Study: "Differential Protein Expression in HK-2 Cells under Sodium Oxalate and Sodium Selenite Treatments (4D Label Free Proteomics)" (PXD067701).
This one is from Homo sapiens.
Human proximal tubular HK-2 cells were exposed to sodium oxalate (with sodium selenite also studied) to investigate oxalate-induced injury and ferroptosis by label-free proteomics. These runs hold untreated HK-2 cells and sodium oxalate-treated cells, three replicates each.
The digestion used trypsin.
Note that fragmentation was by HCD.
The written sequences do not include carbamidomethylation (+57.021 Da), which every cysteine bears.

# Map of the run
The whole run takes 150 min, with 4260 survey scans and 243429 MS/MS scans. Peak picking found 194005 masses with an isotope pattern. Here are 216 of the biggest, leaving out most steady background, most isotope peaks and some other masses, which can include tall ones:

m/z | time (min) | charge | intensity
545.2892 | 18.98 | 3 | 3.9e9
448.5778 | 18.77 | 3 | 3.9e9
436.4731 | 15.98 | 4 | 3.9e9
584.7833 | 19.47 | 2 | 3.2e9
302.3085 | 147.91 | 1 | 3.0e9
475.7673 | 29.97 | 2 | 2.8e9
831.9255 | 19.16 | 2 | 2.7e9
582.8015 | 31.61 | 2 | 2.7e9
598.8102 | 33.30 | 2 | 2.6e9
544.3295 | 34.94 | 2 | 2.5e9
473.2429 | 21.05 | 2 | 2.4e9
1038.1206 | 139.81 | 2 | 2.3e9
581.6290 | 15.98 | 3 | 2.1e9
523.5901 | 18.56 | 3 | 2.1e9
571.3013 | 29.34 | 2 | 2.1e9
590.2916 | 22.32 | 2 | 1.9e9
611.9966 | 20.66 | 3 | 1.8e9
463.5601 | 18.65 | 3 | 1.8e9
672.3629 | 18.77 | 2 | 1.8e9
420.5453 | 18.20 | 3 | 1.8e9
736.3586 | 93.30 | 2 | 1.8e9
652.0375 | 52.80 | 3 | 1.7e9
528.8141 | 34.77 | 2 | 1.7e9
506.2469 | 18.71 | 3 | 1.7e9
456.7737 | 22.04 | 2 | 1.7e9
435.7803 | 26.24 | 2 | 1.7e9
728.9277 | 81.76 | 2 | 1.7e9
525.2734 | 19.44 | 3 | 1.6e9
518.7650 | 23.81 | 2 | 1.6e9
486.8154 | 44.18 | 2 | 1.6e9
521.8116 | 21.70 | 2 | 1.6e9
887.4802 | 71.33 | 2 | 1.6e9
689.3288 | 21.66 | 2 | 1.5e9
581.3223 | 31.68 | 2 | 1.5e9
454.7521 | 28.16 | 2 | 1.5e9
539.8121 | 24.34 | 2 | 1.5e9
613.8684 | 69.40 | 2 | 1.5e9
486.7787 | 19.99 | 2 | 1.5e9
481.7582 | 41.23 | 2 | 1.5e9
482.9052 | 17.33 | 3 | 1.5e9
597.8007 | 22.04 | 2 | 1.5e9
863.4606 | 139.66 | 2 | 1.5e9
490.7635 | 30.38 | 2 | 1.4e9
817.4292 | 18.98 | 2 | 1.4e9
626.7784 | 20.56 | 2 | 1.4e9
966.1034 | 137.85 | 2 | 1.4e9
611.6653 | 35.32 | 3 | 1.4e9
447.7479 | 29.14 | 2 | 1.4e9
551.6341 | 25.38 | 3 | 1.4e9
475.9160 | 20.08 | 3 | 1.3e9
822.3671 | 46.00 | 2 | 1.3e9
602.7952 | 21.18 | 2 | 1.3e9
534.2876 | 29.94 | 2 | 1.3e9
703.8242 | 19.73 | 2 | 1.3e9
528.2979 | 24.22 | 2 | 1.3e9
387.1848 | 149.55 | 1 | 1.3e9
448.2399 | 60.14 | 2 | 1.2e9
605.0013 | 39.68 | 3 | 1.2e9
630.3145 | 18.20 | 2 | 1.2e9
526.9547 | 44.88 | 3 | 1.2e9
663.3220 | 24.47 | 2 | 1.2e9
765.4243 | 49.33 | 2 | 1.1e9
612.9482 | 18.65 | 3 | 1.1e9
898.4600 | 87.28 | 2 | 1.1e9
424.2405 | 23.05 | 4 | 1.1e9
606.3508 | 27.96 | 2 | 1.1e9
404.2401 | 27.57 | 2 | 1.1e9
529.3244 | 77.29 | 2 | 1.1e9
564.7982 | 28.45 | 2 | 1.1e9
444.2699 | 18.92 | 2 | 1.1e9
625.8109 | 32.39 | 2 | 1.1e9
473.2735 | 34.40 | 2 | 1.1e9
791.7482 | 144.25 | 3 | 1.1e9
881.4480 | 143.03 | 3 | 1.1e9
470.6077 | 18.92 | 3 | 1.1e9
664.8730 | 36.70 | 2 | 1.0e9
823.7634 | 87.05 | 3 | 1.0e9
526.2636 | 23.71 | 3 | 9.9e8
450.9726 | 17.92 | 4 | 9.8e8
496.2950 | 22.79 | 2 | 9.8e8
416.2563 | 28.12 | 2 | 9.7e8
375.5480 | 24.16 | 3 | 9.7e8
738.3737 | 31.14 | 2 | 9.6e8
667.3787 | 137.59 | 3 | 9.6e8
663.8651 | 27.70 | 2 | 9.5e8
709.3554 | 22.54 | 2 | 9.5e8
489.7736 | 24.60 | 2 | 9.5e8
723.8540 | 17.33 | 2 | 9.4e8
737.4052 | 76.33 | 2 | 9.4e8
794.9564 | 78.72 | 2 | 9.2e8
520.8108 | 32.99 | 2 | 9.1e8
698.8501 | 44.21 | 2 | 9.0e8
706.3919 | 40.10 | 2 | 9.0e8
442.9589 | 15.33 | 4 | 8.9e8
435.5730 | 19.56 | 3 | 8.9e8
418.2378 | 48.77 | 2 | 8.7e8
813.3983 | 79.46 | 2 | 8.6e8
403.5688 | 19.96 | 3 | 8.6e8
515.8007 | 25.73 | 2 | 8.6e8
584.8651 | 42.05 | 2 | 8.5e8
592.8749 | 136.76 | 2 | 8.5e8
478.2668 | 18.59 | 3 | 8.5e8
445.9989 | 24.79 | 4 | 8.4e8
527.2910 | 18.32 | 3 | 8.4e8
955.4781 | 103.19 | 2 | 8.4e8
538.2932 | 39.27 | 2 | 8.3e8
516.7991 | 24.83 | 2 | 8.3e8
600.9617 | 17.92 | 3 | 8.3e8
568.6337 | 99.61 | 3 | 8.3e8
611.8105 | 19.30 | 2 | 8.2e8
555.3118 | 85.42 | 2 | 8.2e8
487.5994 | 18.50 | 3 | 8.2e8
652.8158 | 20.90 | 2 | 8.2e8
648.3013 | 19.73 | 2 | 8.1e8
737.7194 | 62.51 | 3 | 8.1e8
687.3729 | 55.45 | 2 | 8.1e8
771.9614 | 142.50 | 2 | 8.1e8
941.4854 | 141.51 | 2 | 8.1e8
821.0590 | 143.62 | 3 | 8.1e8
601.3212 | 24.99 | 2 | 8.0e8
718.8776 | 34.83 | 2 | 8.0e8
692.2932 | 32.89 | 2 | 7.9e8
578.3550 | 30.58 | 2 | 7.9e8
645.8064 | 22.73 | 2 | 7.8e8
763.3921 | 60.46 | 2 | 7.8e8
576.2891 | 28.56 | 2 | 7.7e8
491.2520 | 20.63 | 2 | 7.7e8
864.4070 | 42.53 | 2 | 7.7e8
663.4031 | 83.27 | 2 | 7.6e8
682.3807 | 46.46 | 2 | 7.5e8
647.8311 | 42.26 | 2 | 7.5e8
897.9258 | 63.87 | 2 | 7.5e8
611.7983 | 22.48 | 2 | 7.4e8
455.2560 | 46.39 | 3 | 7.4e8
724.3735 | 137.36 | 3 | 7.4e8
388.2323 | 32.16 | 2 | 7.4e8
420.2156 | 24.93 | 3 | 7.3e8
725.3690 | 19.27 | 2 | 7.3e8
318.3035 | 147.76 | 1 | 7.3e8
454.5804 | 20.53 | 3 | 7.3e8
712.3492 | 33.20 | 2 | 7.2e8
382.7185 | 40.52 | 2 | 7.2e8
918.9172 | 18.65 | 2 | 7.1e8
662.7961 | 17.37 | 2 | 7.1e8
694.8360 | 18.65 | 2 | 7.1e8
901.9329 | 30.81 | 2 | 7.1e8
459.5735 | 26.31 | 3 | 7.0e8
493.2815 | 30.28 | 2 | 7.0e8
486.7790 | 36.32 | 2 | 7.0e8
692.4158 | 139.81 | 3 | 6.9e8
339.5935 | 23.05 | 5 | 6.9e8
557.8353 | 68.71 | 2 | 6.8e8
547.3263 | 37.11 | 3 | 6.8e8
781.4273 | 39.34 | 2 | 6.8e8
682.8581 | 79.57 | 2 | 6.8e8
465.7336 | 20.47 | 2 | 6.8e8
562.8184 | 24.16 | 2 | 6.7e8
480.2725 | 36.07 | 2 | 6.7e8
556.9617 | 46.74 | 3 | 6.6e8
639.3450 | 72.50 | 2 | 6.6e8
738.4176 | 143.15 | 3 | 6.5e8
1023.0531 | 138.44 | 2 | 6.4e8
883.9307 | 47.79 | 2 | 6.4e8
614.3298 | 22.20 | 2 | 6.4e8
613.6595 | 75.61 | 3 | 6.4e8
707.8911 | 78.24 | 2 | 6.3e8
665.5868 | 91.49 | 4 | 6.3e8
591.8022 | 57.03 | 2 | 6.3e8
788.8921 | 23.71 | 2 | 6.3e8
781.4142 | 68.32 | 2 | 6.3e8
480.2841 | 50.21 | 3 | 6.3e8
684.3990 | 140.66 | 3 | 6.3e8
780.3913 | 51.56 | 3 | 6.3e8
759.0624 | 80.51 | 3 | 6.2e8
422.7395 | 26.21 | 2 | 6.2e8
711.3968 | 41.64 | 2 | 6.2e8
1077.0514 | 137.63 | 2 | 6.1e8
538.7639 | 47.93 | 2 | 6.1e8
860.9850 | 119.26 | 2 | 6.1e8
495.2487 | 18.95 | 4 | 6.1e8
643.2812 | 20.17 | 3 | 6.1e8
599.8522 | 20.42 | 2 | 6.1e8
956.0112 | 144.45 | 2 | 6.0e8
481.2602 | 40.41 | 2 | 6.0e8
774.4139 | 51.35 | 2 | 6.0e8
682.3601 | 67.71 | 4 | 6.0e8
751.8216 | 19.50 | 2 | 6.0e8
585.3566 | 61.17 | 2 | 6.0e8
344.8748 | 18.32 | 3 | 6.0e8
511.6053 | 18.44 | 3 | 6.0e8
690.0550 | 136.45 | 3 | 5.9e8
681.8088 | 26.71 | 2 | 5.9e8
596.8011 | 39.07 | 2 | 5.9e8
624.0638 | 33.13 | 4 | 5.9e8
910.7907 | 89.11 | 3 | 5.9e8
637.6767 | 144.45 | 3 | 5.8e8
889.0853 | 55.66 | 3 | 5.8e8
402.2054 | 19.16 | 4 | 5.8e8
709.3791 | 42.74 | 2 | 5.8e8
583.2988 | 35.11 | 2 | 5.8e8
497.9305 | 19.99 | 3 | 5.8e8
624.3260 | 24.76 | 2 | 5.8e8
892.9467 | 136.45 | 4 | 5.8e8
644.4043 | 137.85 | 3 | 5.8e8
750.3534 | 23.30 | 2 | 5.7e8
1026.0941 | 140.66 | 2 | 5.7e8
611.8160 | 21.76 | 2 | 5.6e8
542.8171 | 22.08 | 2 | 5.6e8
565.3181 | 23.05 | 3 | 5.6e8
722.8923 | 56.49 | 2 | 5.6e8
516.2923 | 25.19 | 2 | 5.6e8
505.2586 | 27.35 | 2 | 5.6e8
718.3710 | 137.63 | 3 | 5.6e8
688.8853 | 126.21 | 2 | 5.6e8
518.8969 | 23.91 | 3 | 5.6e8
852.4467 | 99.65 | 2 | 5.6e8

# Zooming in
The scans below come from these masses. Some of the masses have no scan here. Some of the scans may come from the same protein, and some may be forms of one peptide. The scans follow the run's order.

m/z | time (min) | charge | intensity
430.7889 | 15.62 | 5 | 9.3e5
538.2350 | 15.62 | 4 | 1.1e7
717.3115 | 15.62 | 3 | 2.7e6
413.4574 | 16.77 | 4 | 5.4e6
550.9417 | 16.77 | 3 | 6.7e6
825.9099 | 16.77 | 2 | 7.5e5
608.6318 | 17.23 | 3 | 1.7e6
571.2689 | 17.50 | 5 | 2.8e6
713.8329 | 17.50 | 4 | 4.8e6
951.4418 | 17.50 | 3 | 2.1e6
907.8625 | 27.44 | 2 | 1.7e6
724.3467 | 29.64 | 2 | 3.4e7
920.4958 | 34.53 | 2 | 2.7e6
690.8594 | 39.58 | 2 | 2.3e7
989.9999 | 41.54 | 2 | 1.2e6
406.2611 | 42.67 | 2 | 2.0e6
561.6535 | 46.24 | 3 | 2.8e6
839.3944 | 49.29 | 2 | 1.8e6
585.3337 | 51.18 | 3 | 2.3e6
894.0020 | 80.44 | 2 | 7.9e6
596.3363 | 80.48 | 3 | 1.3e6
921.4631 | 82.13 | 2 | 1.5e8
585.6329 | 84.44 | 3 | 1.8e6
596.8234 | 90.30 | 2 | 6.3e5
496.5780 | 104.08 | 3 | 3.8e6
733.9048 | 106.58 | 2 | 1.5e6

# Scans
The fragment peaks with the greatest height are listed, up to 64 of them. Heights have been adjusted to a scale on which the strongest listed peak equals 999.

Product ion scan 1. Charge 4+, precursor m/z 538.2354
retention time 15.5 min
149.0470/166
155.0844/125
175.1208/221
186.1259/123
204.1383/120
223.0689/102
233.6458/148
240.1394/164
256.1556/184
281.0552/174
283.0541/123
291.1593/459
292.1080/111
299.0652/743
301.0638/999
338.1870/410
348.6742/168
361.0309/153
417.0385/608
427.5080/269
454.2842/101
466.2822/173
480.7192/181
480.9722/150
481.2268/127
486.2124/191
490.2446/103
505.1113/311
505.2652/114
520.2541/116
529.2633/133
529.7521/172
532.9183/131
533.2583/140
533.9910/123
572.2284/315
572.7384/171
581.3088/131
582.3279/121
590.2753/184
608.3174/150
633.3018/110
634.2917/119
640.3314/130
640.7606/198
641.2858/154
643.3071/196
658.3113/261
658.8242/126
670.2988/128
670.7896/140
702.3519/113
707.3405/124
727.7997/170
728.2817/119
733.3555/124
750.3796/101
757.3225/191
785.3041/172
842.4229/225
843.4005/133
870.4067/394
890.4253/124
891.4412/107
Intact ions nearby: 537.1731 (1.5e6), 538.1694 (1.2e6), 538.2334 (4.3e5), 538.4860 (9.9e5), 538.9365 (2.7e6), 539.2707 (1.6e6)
Top candidate: DDDRTPGLHGDCDDDKYR
P(correct): 0.90
Protein: Zinc finger protein-like 1 (ZFPL1, O95159)
Ions assigned: y(1) 175.1208, y(3)++ 233.6458, y(4)++ 291.1593, y(2) 338.1870, y(5)++ 348.6742, y(10)+++ 427.5080, y(3) 466.2822, y(16)++++ 480.7192, y(16)++++ M+1 480.9722, y(16)++++ M+2 481.2268, y(9)++ 572.2284, y(4) 581.3088, y(10)++ 640.7606, b(13)++ 727.7997, b(7) 757.3225, b(14)++ 785.3041, b(8) 870.4067

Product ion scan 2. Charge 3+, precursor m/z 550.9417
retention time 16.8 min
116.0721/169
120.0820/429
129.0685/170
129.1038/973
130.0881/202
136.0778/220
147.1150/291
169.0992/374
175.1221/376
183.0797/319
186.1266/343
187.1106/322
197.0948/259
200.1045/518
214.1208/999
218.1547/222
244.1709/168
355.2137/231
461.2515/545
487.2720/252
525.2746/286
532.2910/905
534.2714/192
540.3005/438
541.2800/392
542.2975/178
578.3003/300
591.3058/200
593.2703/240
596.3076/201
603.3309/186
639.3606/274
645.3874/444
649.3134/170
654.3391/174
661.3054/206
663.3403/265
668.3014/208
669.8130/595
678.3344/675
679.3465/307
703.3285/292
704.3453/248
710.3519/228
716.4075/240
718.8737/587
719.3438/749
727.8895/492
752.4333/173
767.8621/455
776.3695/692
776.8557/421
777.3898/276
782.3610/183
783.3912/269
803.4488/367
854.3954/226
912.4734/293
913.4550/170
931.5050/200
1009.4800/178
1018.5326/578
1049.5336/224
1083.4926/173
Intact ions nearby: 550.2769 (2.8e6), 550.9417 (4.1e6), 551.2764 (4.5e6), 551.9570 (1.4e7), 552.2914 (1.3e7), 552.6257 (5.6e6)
Top candidate: VNVCEHCLVANHAK
P(correct): 0.99
Protein: Zinc finger protein-like 1 (ZFPL1, O95159)
Ions assigned: y(1)-H2O 129.1038, y(1)-NH3 130.0881, y(1) 147.1150, a(2) 186.1266, b(2)-NH3 197.0948, b(2) 214.1208, y(2) 218.1547, y(3) 355.2137, y(9)++ 525.2746, y(5) 540.3005, y(6) 639.3606, y(11)-NH3++ 661.3054, y(11)++ 669.8130, y(12)-H2O++ 710.3519, y(12)++ 719.3438, y(7) 752.4333, y(13)-NH3++ 767.8621, y(13)++ 776.3695, y(8) 912.4734, y(9) 1049.5336

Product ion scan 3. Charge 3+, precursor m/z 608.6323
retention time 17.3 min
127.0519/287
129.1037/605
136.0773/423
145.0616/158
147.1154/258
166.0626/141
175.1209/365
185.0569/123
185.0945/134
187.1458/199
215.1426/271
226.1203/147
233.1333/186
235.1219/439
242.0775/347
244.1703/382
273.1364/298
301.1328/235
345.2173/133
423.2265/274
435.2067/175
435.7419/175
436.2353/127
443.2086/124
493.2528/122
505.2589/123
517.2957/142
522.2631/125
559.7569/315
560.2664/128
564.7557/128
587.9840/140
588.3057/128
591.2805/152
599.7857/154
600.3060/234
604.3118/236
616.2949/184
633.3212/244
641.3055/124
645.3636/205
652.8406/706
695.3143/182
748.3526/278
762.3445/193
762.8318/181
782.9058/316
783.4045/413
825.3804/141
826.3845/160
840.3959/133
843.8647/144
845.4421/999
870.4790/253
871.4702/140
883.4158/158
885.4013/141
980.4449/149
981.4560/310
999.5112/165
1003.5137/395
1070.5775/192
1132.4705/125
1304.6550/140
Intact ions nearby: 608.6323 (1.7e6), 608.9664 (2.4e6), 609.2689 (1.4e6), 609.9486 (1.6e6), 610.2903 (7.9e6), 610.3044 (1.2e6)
Top candidate: GSDPYPHAEPQQATTPK
P(correct): 0.99
Protein: Protein PRRC2C (PRRC2C, Q9Y520)
Ions assigned: b(2)-H2O 127.0519, y(1)-H2O 129.1037, immonium Y 136.0773, b(2) 145.0616, y(1) 147.1154, b(3)-H2O 242.0775, y(2) 244.1703, y(3) 345.2173, PHAE internal 435.2067, y(8)++ 435.7419, y(5) 517.2957, y(11)++ 604.3118, y(6) 645.3636, y(12)++ 652.8406, y(14)++ 782.9058, y(14)++ M+1 783.4045, y(15)++ 840.3959, y(8) 870.4790, y(9) 999.5112, y(10) 1070.5775, y(12) 1304.6550

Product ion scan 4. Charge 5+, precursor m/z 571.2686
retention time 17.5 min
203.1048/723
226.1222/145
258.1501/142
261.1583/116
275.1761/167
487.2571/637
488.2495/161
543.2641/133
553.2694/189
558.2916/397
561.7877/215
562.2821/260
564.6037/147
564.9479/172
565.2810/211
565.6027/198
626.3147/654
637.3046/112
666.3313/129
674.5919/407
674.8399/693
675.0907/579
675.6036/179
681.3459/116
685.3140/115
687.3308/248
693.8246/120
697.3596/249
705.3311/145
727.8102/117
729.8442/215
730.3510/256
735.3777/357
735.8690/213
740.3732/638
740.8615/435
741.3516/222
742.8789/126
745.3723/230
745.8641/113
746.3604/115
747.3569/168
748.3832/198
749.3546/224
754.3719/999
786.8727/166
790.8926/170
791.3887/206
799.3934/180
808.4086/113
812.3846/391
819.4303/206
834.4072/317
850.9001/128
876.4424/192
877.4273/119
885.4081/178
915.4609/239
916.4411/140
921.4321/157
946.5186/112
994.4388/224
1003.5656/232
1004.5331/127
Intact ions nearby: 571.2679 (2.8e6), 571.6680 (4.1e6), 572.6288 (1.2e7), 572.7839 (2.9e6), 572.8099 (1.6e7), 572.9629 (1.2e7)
Top candidate: SVEDVRPHHTDANNQSACFEAPDQK
P(correct): 0.90
Protein: Protein PRRC2C (PRRC2C, Q9Y520)
Ions assigned: y(2)-NH3 258.1501, y(2) 275.1761, y(4) 487.2571, y(5) 558.2916, b(11)++ 637.3046, y(6) 687.3308, b(13)++ 729.8442, b(13)++ M+1 730.3510, b(14)++ 786.8727, y(7) 834.4072, b(15)++ 850.9001, b(16)-H2O++ 885.4081, b(17)-NH3++ 921.4321, y(8) 994.4388

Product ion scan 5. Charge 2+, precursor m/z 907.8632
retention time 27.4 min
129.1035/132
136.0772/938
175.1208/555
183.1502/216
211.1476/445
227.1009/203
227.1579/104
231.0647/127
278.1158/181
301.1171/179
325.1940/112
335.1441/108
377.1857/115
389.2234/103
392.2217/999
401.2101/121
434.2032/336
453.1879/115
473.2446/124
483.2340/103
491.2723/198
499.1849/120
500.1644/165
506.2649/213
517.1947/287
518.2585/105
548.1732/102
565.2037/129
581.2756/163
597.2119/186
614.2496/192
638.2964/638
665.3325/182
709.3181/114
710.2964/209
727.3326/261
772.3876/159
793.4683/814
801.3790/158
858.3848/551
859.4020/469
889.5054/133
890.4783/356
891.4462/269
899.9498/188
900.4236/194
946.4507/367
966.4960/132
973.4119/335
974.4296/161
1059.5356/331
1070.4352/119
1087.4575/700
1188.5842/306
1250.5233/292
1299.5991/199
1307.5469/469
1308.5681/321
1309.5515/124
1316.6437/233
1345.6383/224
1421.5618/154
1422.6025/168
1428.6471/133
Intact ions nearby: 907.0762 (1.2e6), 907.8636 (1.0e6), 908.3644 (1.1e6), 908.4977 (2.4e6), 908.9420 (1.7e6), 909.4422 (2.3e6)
Top candidate: DDYNGYNDGYGFGSDR
P(correct): 0.99
Protein: Heterogeneous nuclear ribonucleoprotein H (HNRNPH1, P31943)
Ions assigned: immonium Y 136.0772, y(1) 175.1208, b(2) 231.0647, GYG internal 278.1158, y(3) 377.1857, y(4) 434.2032, b(5)-NH3 548.1732, y(5) 581.2756, y(6) 638.2964, y(8) 858.3848, y(9) 973.4119, y(10)-NH3 1070.4352, y(10) 1087.4575, y(11) 1250.5233, y(12) 1307.5469

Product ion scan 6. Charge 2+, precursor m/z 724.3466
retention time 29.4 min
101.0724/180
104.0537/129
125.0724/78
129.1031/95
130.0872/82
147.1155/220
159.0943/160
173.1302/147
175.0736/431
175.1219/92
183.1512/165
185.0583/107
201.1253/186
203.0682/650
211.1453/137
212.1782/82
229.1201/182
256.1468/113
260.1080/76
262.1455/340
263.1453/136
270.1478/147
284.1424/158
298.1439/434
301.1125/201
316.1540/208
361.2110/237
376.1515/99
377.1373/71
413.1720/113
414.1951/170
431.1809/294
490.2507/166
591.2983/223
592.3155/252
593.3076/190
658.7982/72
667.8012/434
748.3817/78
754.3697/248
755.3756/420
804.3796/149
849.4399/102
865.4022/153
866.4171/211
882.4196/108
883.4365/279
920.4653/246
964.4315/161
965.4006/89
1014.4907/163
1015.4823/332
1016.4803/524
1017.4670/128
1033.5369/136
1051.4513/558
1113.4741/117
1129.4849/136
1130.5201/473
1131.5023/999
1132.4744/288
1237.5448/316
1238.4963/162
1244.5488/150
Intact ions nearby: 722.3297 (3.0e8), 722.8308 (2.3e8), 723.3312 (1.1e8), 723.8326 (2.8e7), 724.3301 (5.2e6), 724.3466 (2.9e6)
Top candidate: LPWSCSADEVQR
P(correct): 0.99
Protein: Heterogeneous nuclear ribonucleoprotein H (HNRNPH1, P31943)
Ions assigned: immonium Q 101.0724, immonium W 159.0943, y(1) 175.1219, a(2) 183.1512, b(2) 211.1453, y(11)-H2O++ 658.7982, y(11)++ 667.8012, y(7) 804.3796, y(8) 964.4315, y(9) 1051.4513, y(10) 1237.5448

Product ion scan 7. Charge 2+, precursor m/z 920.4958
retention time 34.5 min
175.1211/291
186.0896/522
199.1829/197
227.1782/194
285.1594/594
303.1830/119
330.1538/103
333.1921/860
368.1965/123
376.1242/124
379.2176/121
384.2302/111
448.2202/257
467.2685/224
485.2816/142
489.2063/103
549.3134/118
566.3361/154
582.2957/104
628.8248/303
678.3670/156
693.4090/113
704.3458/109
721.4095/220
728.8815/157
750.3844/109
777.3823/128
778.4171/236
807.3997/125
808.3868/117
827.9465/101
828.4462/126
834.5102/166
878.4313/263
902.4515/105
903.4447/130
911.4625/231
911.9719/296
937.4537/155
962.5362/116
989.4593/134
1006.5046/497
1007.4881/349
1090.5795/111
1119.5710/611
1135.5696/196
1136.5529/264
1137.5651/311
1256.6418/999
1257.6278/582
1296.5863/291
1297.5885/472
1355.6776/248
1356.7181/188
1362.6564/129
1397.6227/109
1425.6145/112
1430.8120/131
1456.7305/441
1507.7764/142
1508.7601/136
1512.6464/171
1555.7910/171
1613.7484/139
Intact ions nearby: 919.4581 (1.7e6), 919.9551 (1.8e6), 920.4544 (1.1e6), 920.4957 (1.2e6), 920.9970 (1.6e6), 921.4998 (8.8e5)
Top candidate: GQVVTVHLQTSLEN[+0.9840]GTR
P(correct): 0.99
Protein: Peptidyl-prolyl cis-trans isomerase FKBP8 (FKBP8, Q14318)
Ions assigned: y(1) 175.1211, b(2) 186.0896, b(3) 285.1594, y(3) 333.1921, b(4) 384.2302, y(4) 448.2202, b(5)-H2O 467.2685, b(5) 485.2816, b(6)-H2O 566.3361, y(11)++ 628.8248, y(12)++ 678.3670, a(7) 693.4090, b(7) 721.4095, y(13)++ 728.8815, y(7) 777.3823, y(14)++ 778.4171, y(15)++ 827.9465, y(15)++ M+1 828.4462, y(8) 878.4313, precursor-NH3++ 911.9719, b(9) 962.5362, y(9)-NH3 989.4593, y(9) 1006.5046, y(10) 1119.5710, y(11) 1256.6418, y(13) 1456.7305, b(14) 1507.7764

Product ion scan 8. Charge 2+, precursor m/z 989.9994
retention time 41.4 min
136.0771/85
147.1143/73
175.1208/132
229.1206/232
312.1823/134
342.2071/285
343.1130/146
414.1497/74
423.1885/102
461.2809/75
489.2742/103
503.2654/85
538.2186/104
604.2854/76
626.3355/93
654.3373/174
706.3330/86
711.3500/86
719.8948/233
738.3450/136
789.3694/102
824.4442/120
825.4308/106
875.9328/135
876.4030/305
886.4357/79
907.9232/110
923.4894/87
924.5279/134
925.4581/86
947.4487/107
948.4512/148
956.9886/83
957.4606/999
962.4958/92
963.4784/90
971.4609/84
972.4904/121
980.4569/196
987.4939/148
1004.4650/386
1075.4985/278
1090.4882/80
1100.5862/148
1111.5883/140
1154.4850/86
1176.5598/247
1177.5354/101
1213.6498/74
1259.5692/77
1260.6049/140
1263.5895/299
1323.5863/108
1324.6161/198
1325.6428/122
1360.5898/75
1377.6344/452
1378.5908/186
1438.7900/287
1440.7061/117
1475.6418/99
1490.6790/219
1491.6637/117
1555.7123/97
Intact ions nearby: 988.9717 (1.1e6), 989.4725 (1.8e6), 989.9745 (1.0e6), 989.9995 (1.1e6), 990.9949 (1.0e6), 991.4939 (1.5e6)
Top candidate: VELFLNSTAGASGGAYEHR
P(correct): 0.99
Protein: Heterogeneous nuclear ribonucleoprotein H (HNRNPH1, P31943)
Ions assigned: immonium Y 136.0771, y(1) 175.1208, b(2) 229.1206, y(2) 312.1823, b(3) 342.2071, a(4) 461.2809, b(4) 489.2742, y(4) 604.2854, y(7) 789.3694, y(17)++ 875.9328, y(8) 876.4030, y(9) 947.4487, y(10) 1004.4650, y(11) 1075.4985, y(12) 1176.5598, y(13) 1263.5895, y(14)-NH3 1360.5898, y(14) 1377.6344, y(15) 1490.6790

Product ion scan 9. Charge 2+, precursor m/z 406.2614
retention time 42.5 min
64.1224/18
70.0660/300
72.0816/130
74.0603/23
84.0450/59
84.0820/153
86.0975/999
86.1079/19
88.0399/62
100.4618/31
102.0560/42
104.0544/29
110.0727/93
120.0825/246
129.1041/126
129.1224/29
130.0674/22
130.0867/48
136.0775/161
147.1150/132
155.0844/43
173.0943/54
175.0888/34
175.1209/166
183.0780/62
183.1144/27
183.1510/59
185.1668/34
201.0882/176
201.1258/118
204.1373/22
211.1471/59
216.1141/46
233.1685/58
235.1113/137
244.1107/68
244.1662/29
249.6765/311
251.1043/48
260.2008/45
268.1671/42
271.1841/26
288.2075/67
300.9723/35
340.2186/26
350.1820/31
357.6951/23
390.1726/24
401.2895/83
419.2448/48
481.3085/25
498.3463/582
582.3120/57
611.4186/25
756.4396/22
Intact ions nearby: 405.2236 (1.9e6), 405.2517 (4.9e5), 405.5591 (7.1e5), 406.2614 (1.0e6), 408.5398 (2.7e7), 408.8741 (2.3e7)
Top candidate: EAIPILR
P(correct): 0.95
Protein: Peptidyl-prolyl cis-trans isomerase FKBP8 (FKBP8, Q14318)
Ions assigned: immonium P 70.0660, immonium E-H2O 84.0450, immonium L/I 86.0975, a(1) 102.0560, a(2) 173.0943, y(1) 175.1209, b(2)-H2O 183.0780, IP-CO internal 183.1510, b(2) 201.0882, IP internal 211.1471, y(4)++ 249.6765, y(2)-NH3 271.1841, y(2) 288.2075, y(3) 401.2895, y(4)-NH3 481.3085, y(4) 498.3463, y(5) 611.4186

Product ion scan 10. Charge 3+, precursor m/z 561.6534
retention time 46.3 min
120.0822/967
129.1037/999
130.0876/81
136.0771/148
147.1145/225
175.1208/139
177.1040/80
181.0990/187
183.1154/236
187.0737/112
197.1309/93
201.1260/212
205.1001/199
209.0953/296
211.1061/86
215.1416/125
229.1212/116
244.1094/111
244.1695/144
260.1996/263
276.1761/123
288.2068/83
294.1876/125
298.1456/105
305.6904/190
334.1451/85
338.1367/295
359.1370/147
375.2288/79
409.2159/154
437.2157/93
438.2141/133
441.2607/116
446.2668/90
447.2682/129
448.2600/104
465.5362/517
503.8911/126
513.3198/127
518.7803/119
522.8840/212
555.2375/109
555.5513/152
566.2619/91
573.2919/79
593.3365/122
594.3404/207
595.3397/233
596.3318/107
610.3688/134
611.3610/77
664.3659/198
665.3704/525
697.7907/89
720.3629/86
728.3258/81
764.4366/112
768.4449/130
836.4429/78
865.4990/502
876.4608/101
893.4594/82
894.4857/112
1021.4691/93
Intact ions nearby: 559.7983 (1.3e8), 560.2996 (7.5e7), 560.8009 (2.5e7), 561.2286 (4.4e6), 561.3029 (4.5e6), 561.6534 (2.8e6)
Top candidate: FGSGIDIKPGTPPIAGR
P(correct): 0.90
Protein: Protein PRRC2C (PRRC2C, Q9Y520)
Ions assigned: immonium F 120.0822, y(1) 175.1208, a(2) 177.1040, b(2) 205.1001, y(6)++ 305.6904, y(5) 513.3198, y(6) 610.3688, y(12)++ 611.3610, y(8) 768.4449, y(9) 865.4990

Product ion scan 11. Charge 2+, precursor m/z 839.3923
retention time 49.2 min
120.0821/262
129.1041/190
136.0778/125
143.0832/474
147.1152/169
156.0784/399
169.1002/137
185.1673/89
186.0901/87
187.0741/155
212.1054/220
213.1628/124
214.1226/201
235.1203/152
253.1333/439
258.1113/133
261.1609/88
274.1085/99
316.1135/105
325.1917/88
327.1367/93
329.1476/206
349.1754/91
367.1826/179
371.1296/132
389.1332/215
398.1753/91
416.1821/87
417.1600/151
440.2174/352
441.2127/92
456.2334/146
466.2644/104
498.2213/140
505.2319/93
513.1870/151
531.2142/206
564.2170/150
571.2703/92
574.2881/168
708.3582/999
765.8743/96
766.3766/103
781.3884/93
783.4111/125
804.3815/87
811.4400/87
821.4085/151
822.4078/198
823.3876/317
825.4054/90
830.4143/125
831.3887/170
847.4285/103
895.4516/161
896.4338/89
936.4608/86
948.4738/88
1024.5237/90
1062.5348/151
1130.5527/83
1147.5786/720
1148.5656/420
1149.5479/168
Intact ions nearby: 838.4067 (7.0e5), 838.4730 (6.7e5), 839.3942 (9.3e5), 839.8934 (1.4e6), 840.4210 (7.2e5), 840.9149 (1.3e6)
Top candidate: AAADSDPNLDPLMNPH
P(correct): 0.99
Protein: Zinc finger protein-like 1 (ZFPL1, O95159)
Ions assigned: b(2) 143.0832, y(1) 156.0784, AD internal 187.0741, PN internal 212.1054, b(3) 214.1226, y(2)-H2O 235.1203, y(2) 253.1333, AAD internal 258.1113, ADS internal 274.1085, PNL internal 325.1917, DPN internal 327.1367, b(4) 329.1476, y(3) 367.1826, ADSD internal 389.1332, b(5)-H2O 398.1753, b(5) 416.1821, DPNL internal 440.2174, PLMN internal 456.2334, y(4) 498.2213, b(6) 531.2142, y(10)++ 574.2881, y(6) 708.3582, y(7) 823.3876, y(8) 936.4608, y(10)-NH3 1130.5527, y(10) 1147.5786

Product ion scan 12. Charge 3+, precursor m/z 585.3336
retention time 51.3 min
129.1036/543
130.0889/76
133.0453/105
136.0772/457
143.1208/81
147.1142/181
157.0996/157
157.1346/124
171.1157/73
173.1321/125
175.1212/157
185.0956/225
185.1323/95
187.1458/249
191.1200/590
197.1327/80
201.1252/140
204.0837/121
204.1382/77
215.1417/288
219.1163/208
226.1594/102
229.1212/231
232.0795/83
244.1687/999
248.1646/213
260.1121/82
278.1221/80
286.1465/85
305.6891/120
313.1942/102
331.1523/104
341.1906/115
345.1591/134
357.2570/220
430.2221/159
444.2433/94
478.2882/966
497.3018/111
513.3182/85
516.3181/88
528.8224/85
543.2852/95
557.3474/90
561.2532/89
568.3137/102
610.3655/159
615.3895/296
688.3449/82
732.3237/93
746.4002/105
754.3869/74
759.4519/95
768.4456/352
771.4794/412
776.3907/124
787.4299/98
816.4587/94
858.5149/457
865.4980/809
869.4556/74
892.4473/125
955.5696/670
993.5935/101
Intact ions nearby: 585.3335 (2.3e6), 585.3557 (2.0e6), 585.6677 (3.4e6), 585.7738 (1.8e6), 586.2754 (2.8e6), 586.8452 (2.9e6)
Compared with scan 10, this peptide measures about 71.04 Da heavier. The peaks in common include that scan's y(1), y(5), y(6), y(6)++, y(8) and y(9).
Top candidate: AFGSGIDIKPGTPPIAGR
P(correct): 0.90
Protein: Protein PRRC2C (PRRC2C, Q9Y520)
Ions assigned: y(1) 175.1212, a(2) 191.1200, b(2) 219.1163, y(6)++ 305.6891, b(4)-H2O 345.1591, y(10)++ 497.3018, y(5) 513.3182, y(6) 610.3655, y(8) 768.4456, y(9) 865.4980, y(10) 993.5935

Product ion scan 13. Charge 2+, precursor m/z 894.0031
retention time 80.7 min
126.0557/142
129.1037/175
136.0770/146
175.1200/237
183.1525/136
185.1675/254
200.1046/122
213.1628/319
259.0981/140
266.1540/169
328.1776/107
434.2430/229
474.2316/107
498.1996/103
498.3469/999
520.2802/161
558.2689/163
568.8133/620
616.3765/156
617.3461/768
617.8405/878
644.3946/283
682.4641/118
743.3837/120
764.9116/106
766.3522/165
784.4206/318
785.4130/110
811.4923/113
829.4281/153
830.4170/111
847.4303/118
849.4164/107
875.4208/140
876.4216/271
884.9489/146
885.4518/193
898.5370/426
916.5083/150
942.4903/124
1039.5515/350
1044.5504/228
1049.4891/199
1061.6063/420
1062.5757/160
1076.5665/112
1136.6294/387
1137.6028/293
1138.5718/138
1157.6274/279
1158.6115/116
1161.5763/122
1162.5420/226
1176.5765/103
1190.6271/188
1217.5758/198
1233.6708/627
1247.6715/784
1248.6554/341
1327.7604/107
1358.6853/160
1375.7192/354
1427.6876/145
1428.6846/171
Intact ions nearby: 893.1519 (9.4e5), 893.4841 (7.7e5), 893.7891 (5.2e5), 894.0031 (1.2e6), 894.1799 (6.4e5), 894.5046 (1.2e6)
Against scan 9, the neutral mass is about 975.48 Da heavier. Recurring here: scan 9's y(1) and y(4). Shifted by that mass: that scan's b(2) to 1176.5765 (b(11) here).
Top candidate: VLAQQGEYSEAIPILR
P(correct): 0.99
Protein: Peptidyl-prolyl cis-trans isomerase FKBP8 (FKBP8, Q14318)
Ions assigned: immonium Y 136.0770, y(1) 175.1200, a(2) 185.1675, b(2) 213.1628, y(4) 498.3469, y(6) 682.4641, y(13)-H2O++ 743.3837, y(7) 811.4923, y(8) 898.5370, y(9) 1061.6063, b(11) 1176.5765, y(10) 1190.6271, y(11) 1247.6715, y(12)-NH3 1358.6853, y(12) 1375.7192

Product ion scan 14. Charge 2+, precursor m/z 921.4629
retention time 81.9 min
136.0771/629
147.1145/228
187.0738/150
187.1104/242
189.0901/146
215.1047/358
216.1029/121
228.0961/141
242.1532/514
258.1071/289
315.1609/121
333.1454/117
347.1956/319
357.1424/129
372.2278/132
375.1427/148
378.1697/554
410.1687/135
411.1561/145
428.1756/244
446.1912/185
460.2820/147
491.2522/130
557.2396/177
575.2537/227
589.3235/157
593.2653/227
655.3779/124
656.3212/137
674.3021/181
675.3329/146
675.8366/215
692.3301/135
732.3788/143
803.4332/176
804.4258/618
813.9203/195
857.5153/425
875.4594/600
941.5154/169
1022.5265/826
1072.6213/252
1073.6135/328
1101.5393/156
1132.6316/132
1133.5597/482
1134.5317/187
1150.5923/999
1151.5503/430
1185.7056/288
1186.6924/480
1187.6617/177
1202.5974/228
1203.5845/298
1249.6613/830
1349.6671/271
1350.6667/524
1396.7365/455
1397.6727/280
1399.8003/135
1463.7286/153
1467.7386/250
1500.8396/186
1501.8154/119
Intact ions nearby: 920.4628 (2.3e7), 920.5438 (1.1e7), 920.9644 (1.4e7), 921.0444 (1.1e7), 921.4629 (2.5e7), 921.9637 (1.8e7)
Top candidate: STGEAFVQFASQEIAEK
P(correct): 0.99
Protein: Heterogeneous nuclear ribonucleoprotein H (HNRNPH1, P31943) (or a close relative)
Ions assigned: y(1) 147.1145, GE internal 187.0738, b(2) 189.0901, b(3)-H2O 228.0961, y(3) 347.1956, b(4)-H2O 357.1424, b(5)-H2O 428.1756, b(5) 446.1912, y(4) 460.2820, b(6)-H2O 575.2537, y(5) 589.3235, b(6) 593.2653, b(7) 692.3301, y(7) 804.4258, y(8) 875.4594, y(9) 1022.5265, y(10)-NH3 1133.5597, y(10) 1150.5923, y(11) 1249.6613, y(12) 1396.7365, y(13) 1467.7386

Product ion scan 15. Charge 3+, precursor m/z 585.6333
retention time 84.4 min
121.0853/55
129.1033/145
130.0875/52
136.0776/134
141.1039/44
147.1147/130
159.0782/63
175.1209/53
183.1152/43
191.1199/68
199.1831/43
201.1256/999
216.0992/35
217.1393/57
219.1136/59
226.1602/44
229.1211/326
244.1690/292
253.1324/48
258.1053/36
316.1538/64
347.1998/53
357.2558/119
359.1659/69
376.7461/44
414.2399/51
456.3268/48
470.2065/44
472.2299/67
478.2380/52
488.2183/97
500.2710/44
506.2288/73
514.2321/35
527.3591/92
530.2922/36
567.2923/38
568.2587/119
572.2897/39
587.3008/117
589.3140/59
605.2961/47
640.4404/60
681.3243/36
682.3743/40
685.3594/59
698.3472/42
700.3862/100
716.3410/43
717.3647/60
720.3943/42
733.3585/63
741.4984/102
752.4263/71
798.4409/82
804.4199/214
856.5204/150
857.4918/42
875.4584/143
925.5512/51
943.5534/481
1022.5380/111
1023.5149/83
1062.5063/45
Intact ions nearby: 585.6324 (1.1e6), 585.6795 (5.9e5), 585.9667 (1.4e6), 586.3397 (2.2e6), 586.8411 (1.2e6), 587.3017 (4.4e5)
Top candidate: TGEAFVQFASQEIAEK
P(correct): 0.50
Also possible: TGEAFVQFASQELAEK (0.50)
Protein: Heterogeneous nuclear ribonucleoprotein H (HNRNPH1, P31943) (or a close relative)
Ions assigned (best match): y(1)-H2O 129.1033, y(1)-NH3 130.0875, y(1) 147.1147, b(2) 159.0782, y(3) 347.1998, b(4) 359.1659, a(5) 478.2380, b(5)-H2O 488.2183, b(5) 506.2288, y(10)-NH3++ 567.2923, y(5)-NH3 572.2897, y(5) 589.3140, b(6) 605.2961, b(7)-NH3 716.3410, b(7) 733.3585, y(7) 804.4199, y(8) 875.4584, y(9) 1022.5380

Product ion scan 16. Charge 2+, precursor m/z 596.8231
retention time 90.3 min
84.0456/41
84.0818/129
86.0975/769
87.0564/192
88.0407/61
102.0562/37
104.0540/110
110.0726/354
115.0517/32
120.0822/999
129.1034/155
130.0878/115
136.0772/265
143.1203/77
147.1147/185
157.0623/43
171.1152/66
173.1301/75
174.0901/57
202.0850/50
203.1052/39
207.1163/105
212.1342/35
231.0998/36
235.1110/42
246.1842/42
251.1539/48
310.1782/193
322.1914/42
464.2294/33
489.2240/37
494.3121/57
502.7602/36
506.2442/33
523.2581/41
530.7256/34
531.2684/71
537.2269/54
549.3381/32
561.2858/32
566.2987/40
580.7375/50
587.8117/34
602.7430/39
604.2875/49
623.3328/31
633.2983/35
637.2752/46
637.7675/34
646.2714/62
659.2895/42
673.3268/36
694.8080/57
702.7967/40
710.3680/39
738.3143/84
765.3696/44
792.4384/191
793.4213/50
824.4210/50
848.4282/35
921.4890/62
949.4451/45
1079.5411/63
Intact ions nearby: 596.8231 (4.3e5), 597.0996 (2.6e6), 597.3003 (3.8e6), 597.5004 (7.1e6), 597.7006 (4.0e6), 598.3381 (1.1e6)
Top candidate: LGTEGGEGFVVK
P(correct): 0.99
Protein: Heterogeneous nuclear ribonucleoprotein H (HNRNPH1, P31943)
Ions assigned: immonium E-H2O 84.0456, immonium K-NH3 84.0818, immonium L/I 86.0975, GG-CO internal 87.0564, immonium E 102.0562, GG internal 115.0517, immonium F 120.0822, y(1)-H2O 129.1034, y(1)-NH3 130.0878, a(2) 143.1203, y(1) 147.1147, b(2) 171.1152, TE-CO internal 203.1052, TE internal 231.0998, y(2) 246.1842, y(10)-H2O++ 502.7602, y(11)-H2O++ 531.2684, y(5) 549.3381, precursor-H2O++ 587.8117, y(8) 792.4384, y(9) 921.4890, y(11) 1079.5411

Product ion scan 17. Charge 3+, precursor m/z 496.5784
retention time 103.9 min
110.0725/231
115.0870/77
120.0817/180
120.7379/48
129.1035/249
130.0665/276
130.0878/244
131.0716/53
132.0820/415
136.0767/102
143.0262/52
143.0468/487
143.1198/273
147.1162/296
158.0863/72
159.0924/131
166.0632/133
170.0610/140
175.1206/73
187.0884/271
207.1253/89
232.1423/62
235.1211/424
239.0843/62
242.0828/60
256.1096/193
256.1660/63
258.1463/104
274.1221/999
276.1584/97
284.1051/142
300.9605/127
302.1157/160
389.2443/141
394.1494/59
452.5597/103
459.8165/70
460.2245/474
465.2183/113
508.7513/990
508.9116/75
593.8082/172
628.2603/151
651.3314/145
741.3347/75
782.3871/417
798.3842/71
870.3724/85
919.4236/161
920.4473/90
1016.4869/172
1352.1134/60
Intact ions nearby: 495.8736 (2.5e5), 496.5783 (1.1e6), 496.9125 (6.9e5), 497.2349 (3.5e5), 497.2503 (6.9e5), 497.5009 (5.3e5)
Top candidate: no confident match

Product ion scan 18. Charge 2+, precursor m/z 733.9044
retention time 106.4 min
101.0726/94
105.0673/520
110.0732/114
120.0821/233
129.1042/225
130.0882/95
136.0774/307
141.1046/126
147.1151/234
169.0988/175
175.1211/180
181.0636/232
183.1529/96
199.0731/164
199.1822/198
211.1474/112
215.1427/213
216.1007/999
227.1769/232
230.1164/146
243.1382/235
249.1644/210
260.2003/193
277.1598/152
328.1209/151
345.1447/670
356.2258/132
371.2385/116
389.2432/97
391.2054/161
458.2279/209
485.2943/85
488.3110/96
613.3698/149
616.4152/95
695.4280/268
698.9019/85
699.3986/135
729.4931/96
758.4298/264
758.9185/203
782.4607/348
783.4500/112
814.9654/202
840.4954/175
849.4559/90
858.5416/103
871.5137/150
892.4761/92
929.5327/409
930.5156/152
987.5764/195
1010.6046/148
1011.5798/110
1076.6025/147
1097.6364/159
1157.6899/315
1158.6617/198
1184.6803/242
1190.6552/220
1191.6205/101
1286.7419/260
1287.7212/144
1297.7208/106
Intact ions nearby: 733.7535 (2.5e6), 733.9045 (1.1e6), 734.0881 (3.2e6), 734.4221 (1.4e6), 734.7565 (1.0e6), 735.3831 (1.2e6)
Top candidate: IYNFFSPLNPVR
P(correct): 0.99
Protein: Heterogeneous nuclear ribonucleoprotein H (HNRNPH1, P31943) (or a close relative)
Ions assigned: immonium F 120.0821, immonium Y 136.0774, y(1) 175.1211, a(2) 249.1644, b(2) 277.1598, b(3) 391.2054, y(4) 485.2943, y(6) 695.4280, y(7) 782.4607, y(8) 929.5327, y(9) 1076.6025, y(10) 1190.6552

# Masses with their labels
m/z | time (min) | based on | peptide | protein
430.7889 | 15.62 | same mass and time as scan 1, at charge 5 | DDDRTPGLHGDCDDDKYR | ZFPL1
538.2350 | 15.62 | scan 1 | DDDRTPGLHGDCDDDKYR | ZFPL1
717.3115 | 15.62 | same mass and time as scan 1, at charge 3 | DDDRTPGLHGDCDDDKYR | ZFPL1
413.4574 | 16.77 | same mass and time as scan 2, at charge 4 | VNVCEHCLVANHAK | ZFPL1
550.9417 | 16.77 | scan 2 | VNVCEHCLVANHAK | ZFPL1
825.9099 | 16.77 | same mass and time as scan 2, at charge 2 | VNVCEHCLVANHAK | ZFPL1
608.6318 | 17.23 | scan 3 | GSDPYPHAEPQQATTPK | PRRC2C
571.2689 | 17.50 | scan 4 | SVEDVRPHHTDANNQSACFEAPDQK | PRRC2C
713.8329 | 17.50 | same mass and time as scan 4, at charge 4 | SVEDVRPHHTDANNQSACFEAPDQK | PRRC2C
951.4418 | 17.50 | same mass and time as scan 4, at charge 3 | SVEDVRPHHTDANNQSACFEAPDQK | PRRC2C
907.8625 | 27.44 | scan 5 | DDYNGYNDGYGFGSDR | HNRNPH1
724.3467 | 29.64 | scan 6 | LPWSCSADEVQR | HNRNPH1
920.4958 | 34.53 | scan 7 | GQVVTVHLQTSLEN[+0.9840]GTR | FKBP8
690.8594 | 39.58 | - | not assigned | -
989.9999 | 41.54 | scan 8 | VELFLNSTAGASGGAYEHR | HNRNPH1
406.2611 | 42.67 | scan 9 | EAIPILR | FKBP8
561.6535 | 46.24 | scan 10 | FGSGIDIKPGTPPIAGR | PRRC2C
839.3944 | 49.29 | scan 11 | AAADSDPNLDPLMNPH | ZFPL1
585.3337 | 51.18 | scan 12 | AFGSGIDIKPGTPPIAGR | PRRC2C
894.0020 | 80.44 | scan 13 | VLAQQGEYSEAIPILR | FKBP8
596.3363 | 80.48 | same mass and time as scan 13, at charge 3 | VLAQQGEYSEAIPILR | FKBP8
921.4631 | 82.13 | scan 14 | STGEAFVQFASQEIAEK | HNRNPH1 (or a close relative)
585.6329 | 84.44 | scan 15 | TGEAFVQFASQEIAEK (I or L uncertain) | HNRNPH1 (or a close relative)
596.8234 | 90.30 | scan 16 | LGTEGGEGFVVK | HNRNPH1
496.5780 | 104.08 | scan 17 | not assigned | -
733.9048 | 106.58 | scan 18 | IYNFFSPLNPVR | HNRNPH1 (or a close relative)

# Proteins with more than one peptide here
- Scans 1, 2 and 11: 3 peptides of Zinc finger protein-like 1 (ZFPL1, O95159). These scans cover residues 21-34, 219-236 and 289-304 of its 310 residues.
- Scans 3, 4, 10 and 12: 4 peptides of Protein PRRC2C (PRRC2C, Q9Y520). These scans cover residues 808-824, 878-902 and 2662-2679 of its 2896 residues.
- Scans 5, 6, 8, 14, 15, 16 and 18: 7 peptides of Heterogeneous nuclear ribonucleoprotein H (HNRNPH1, P31943). These scans cover residues 3-14, 18-29, 151-167, 244-259, 305-316 and 357-375 of its 449 residues. 3 of the peptides could also come from a close relative.
- Scans 7, 9 and 13: 3 peptides of Peptidyl-prolyl cis-trans isomerase FKBP8 (FKBP8, Q14318). These scans cover residues 120-136 and 315-330 of its 412 residues.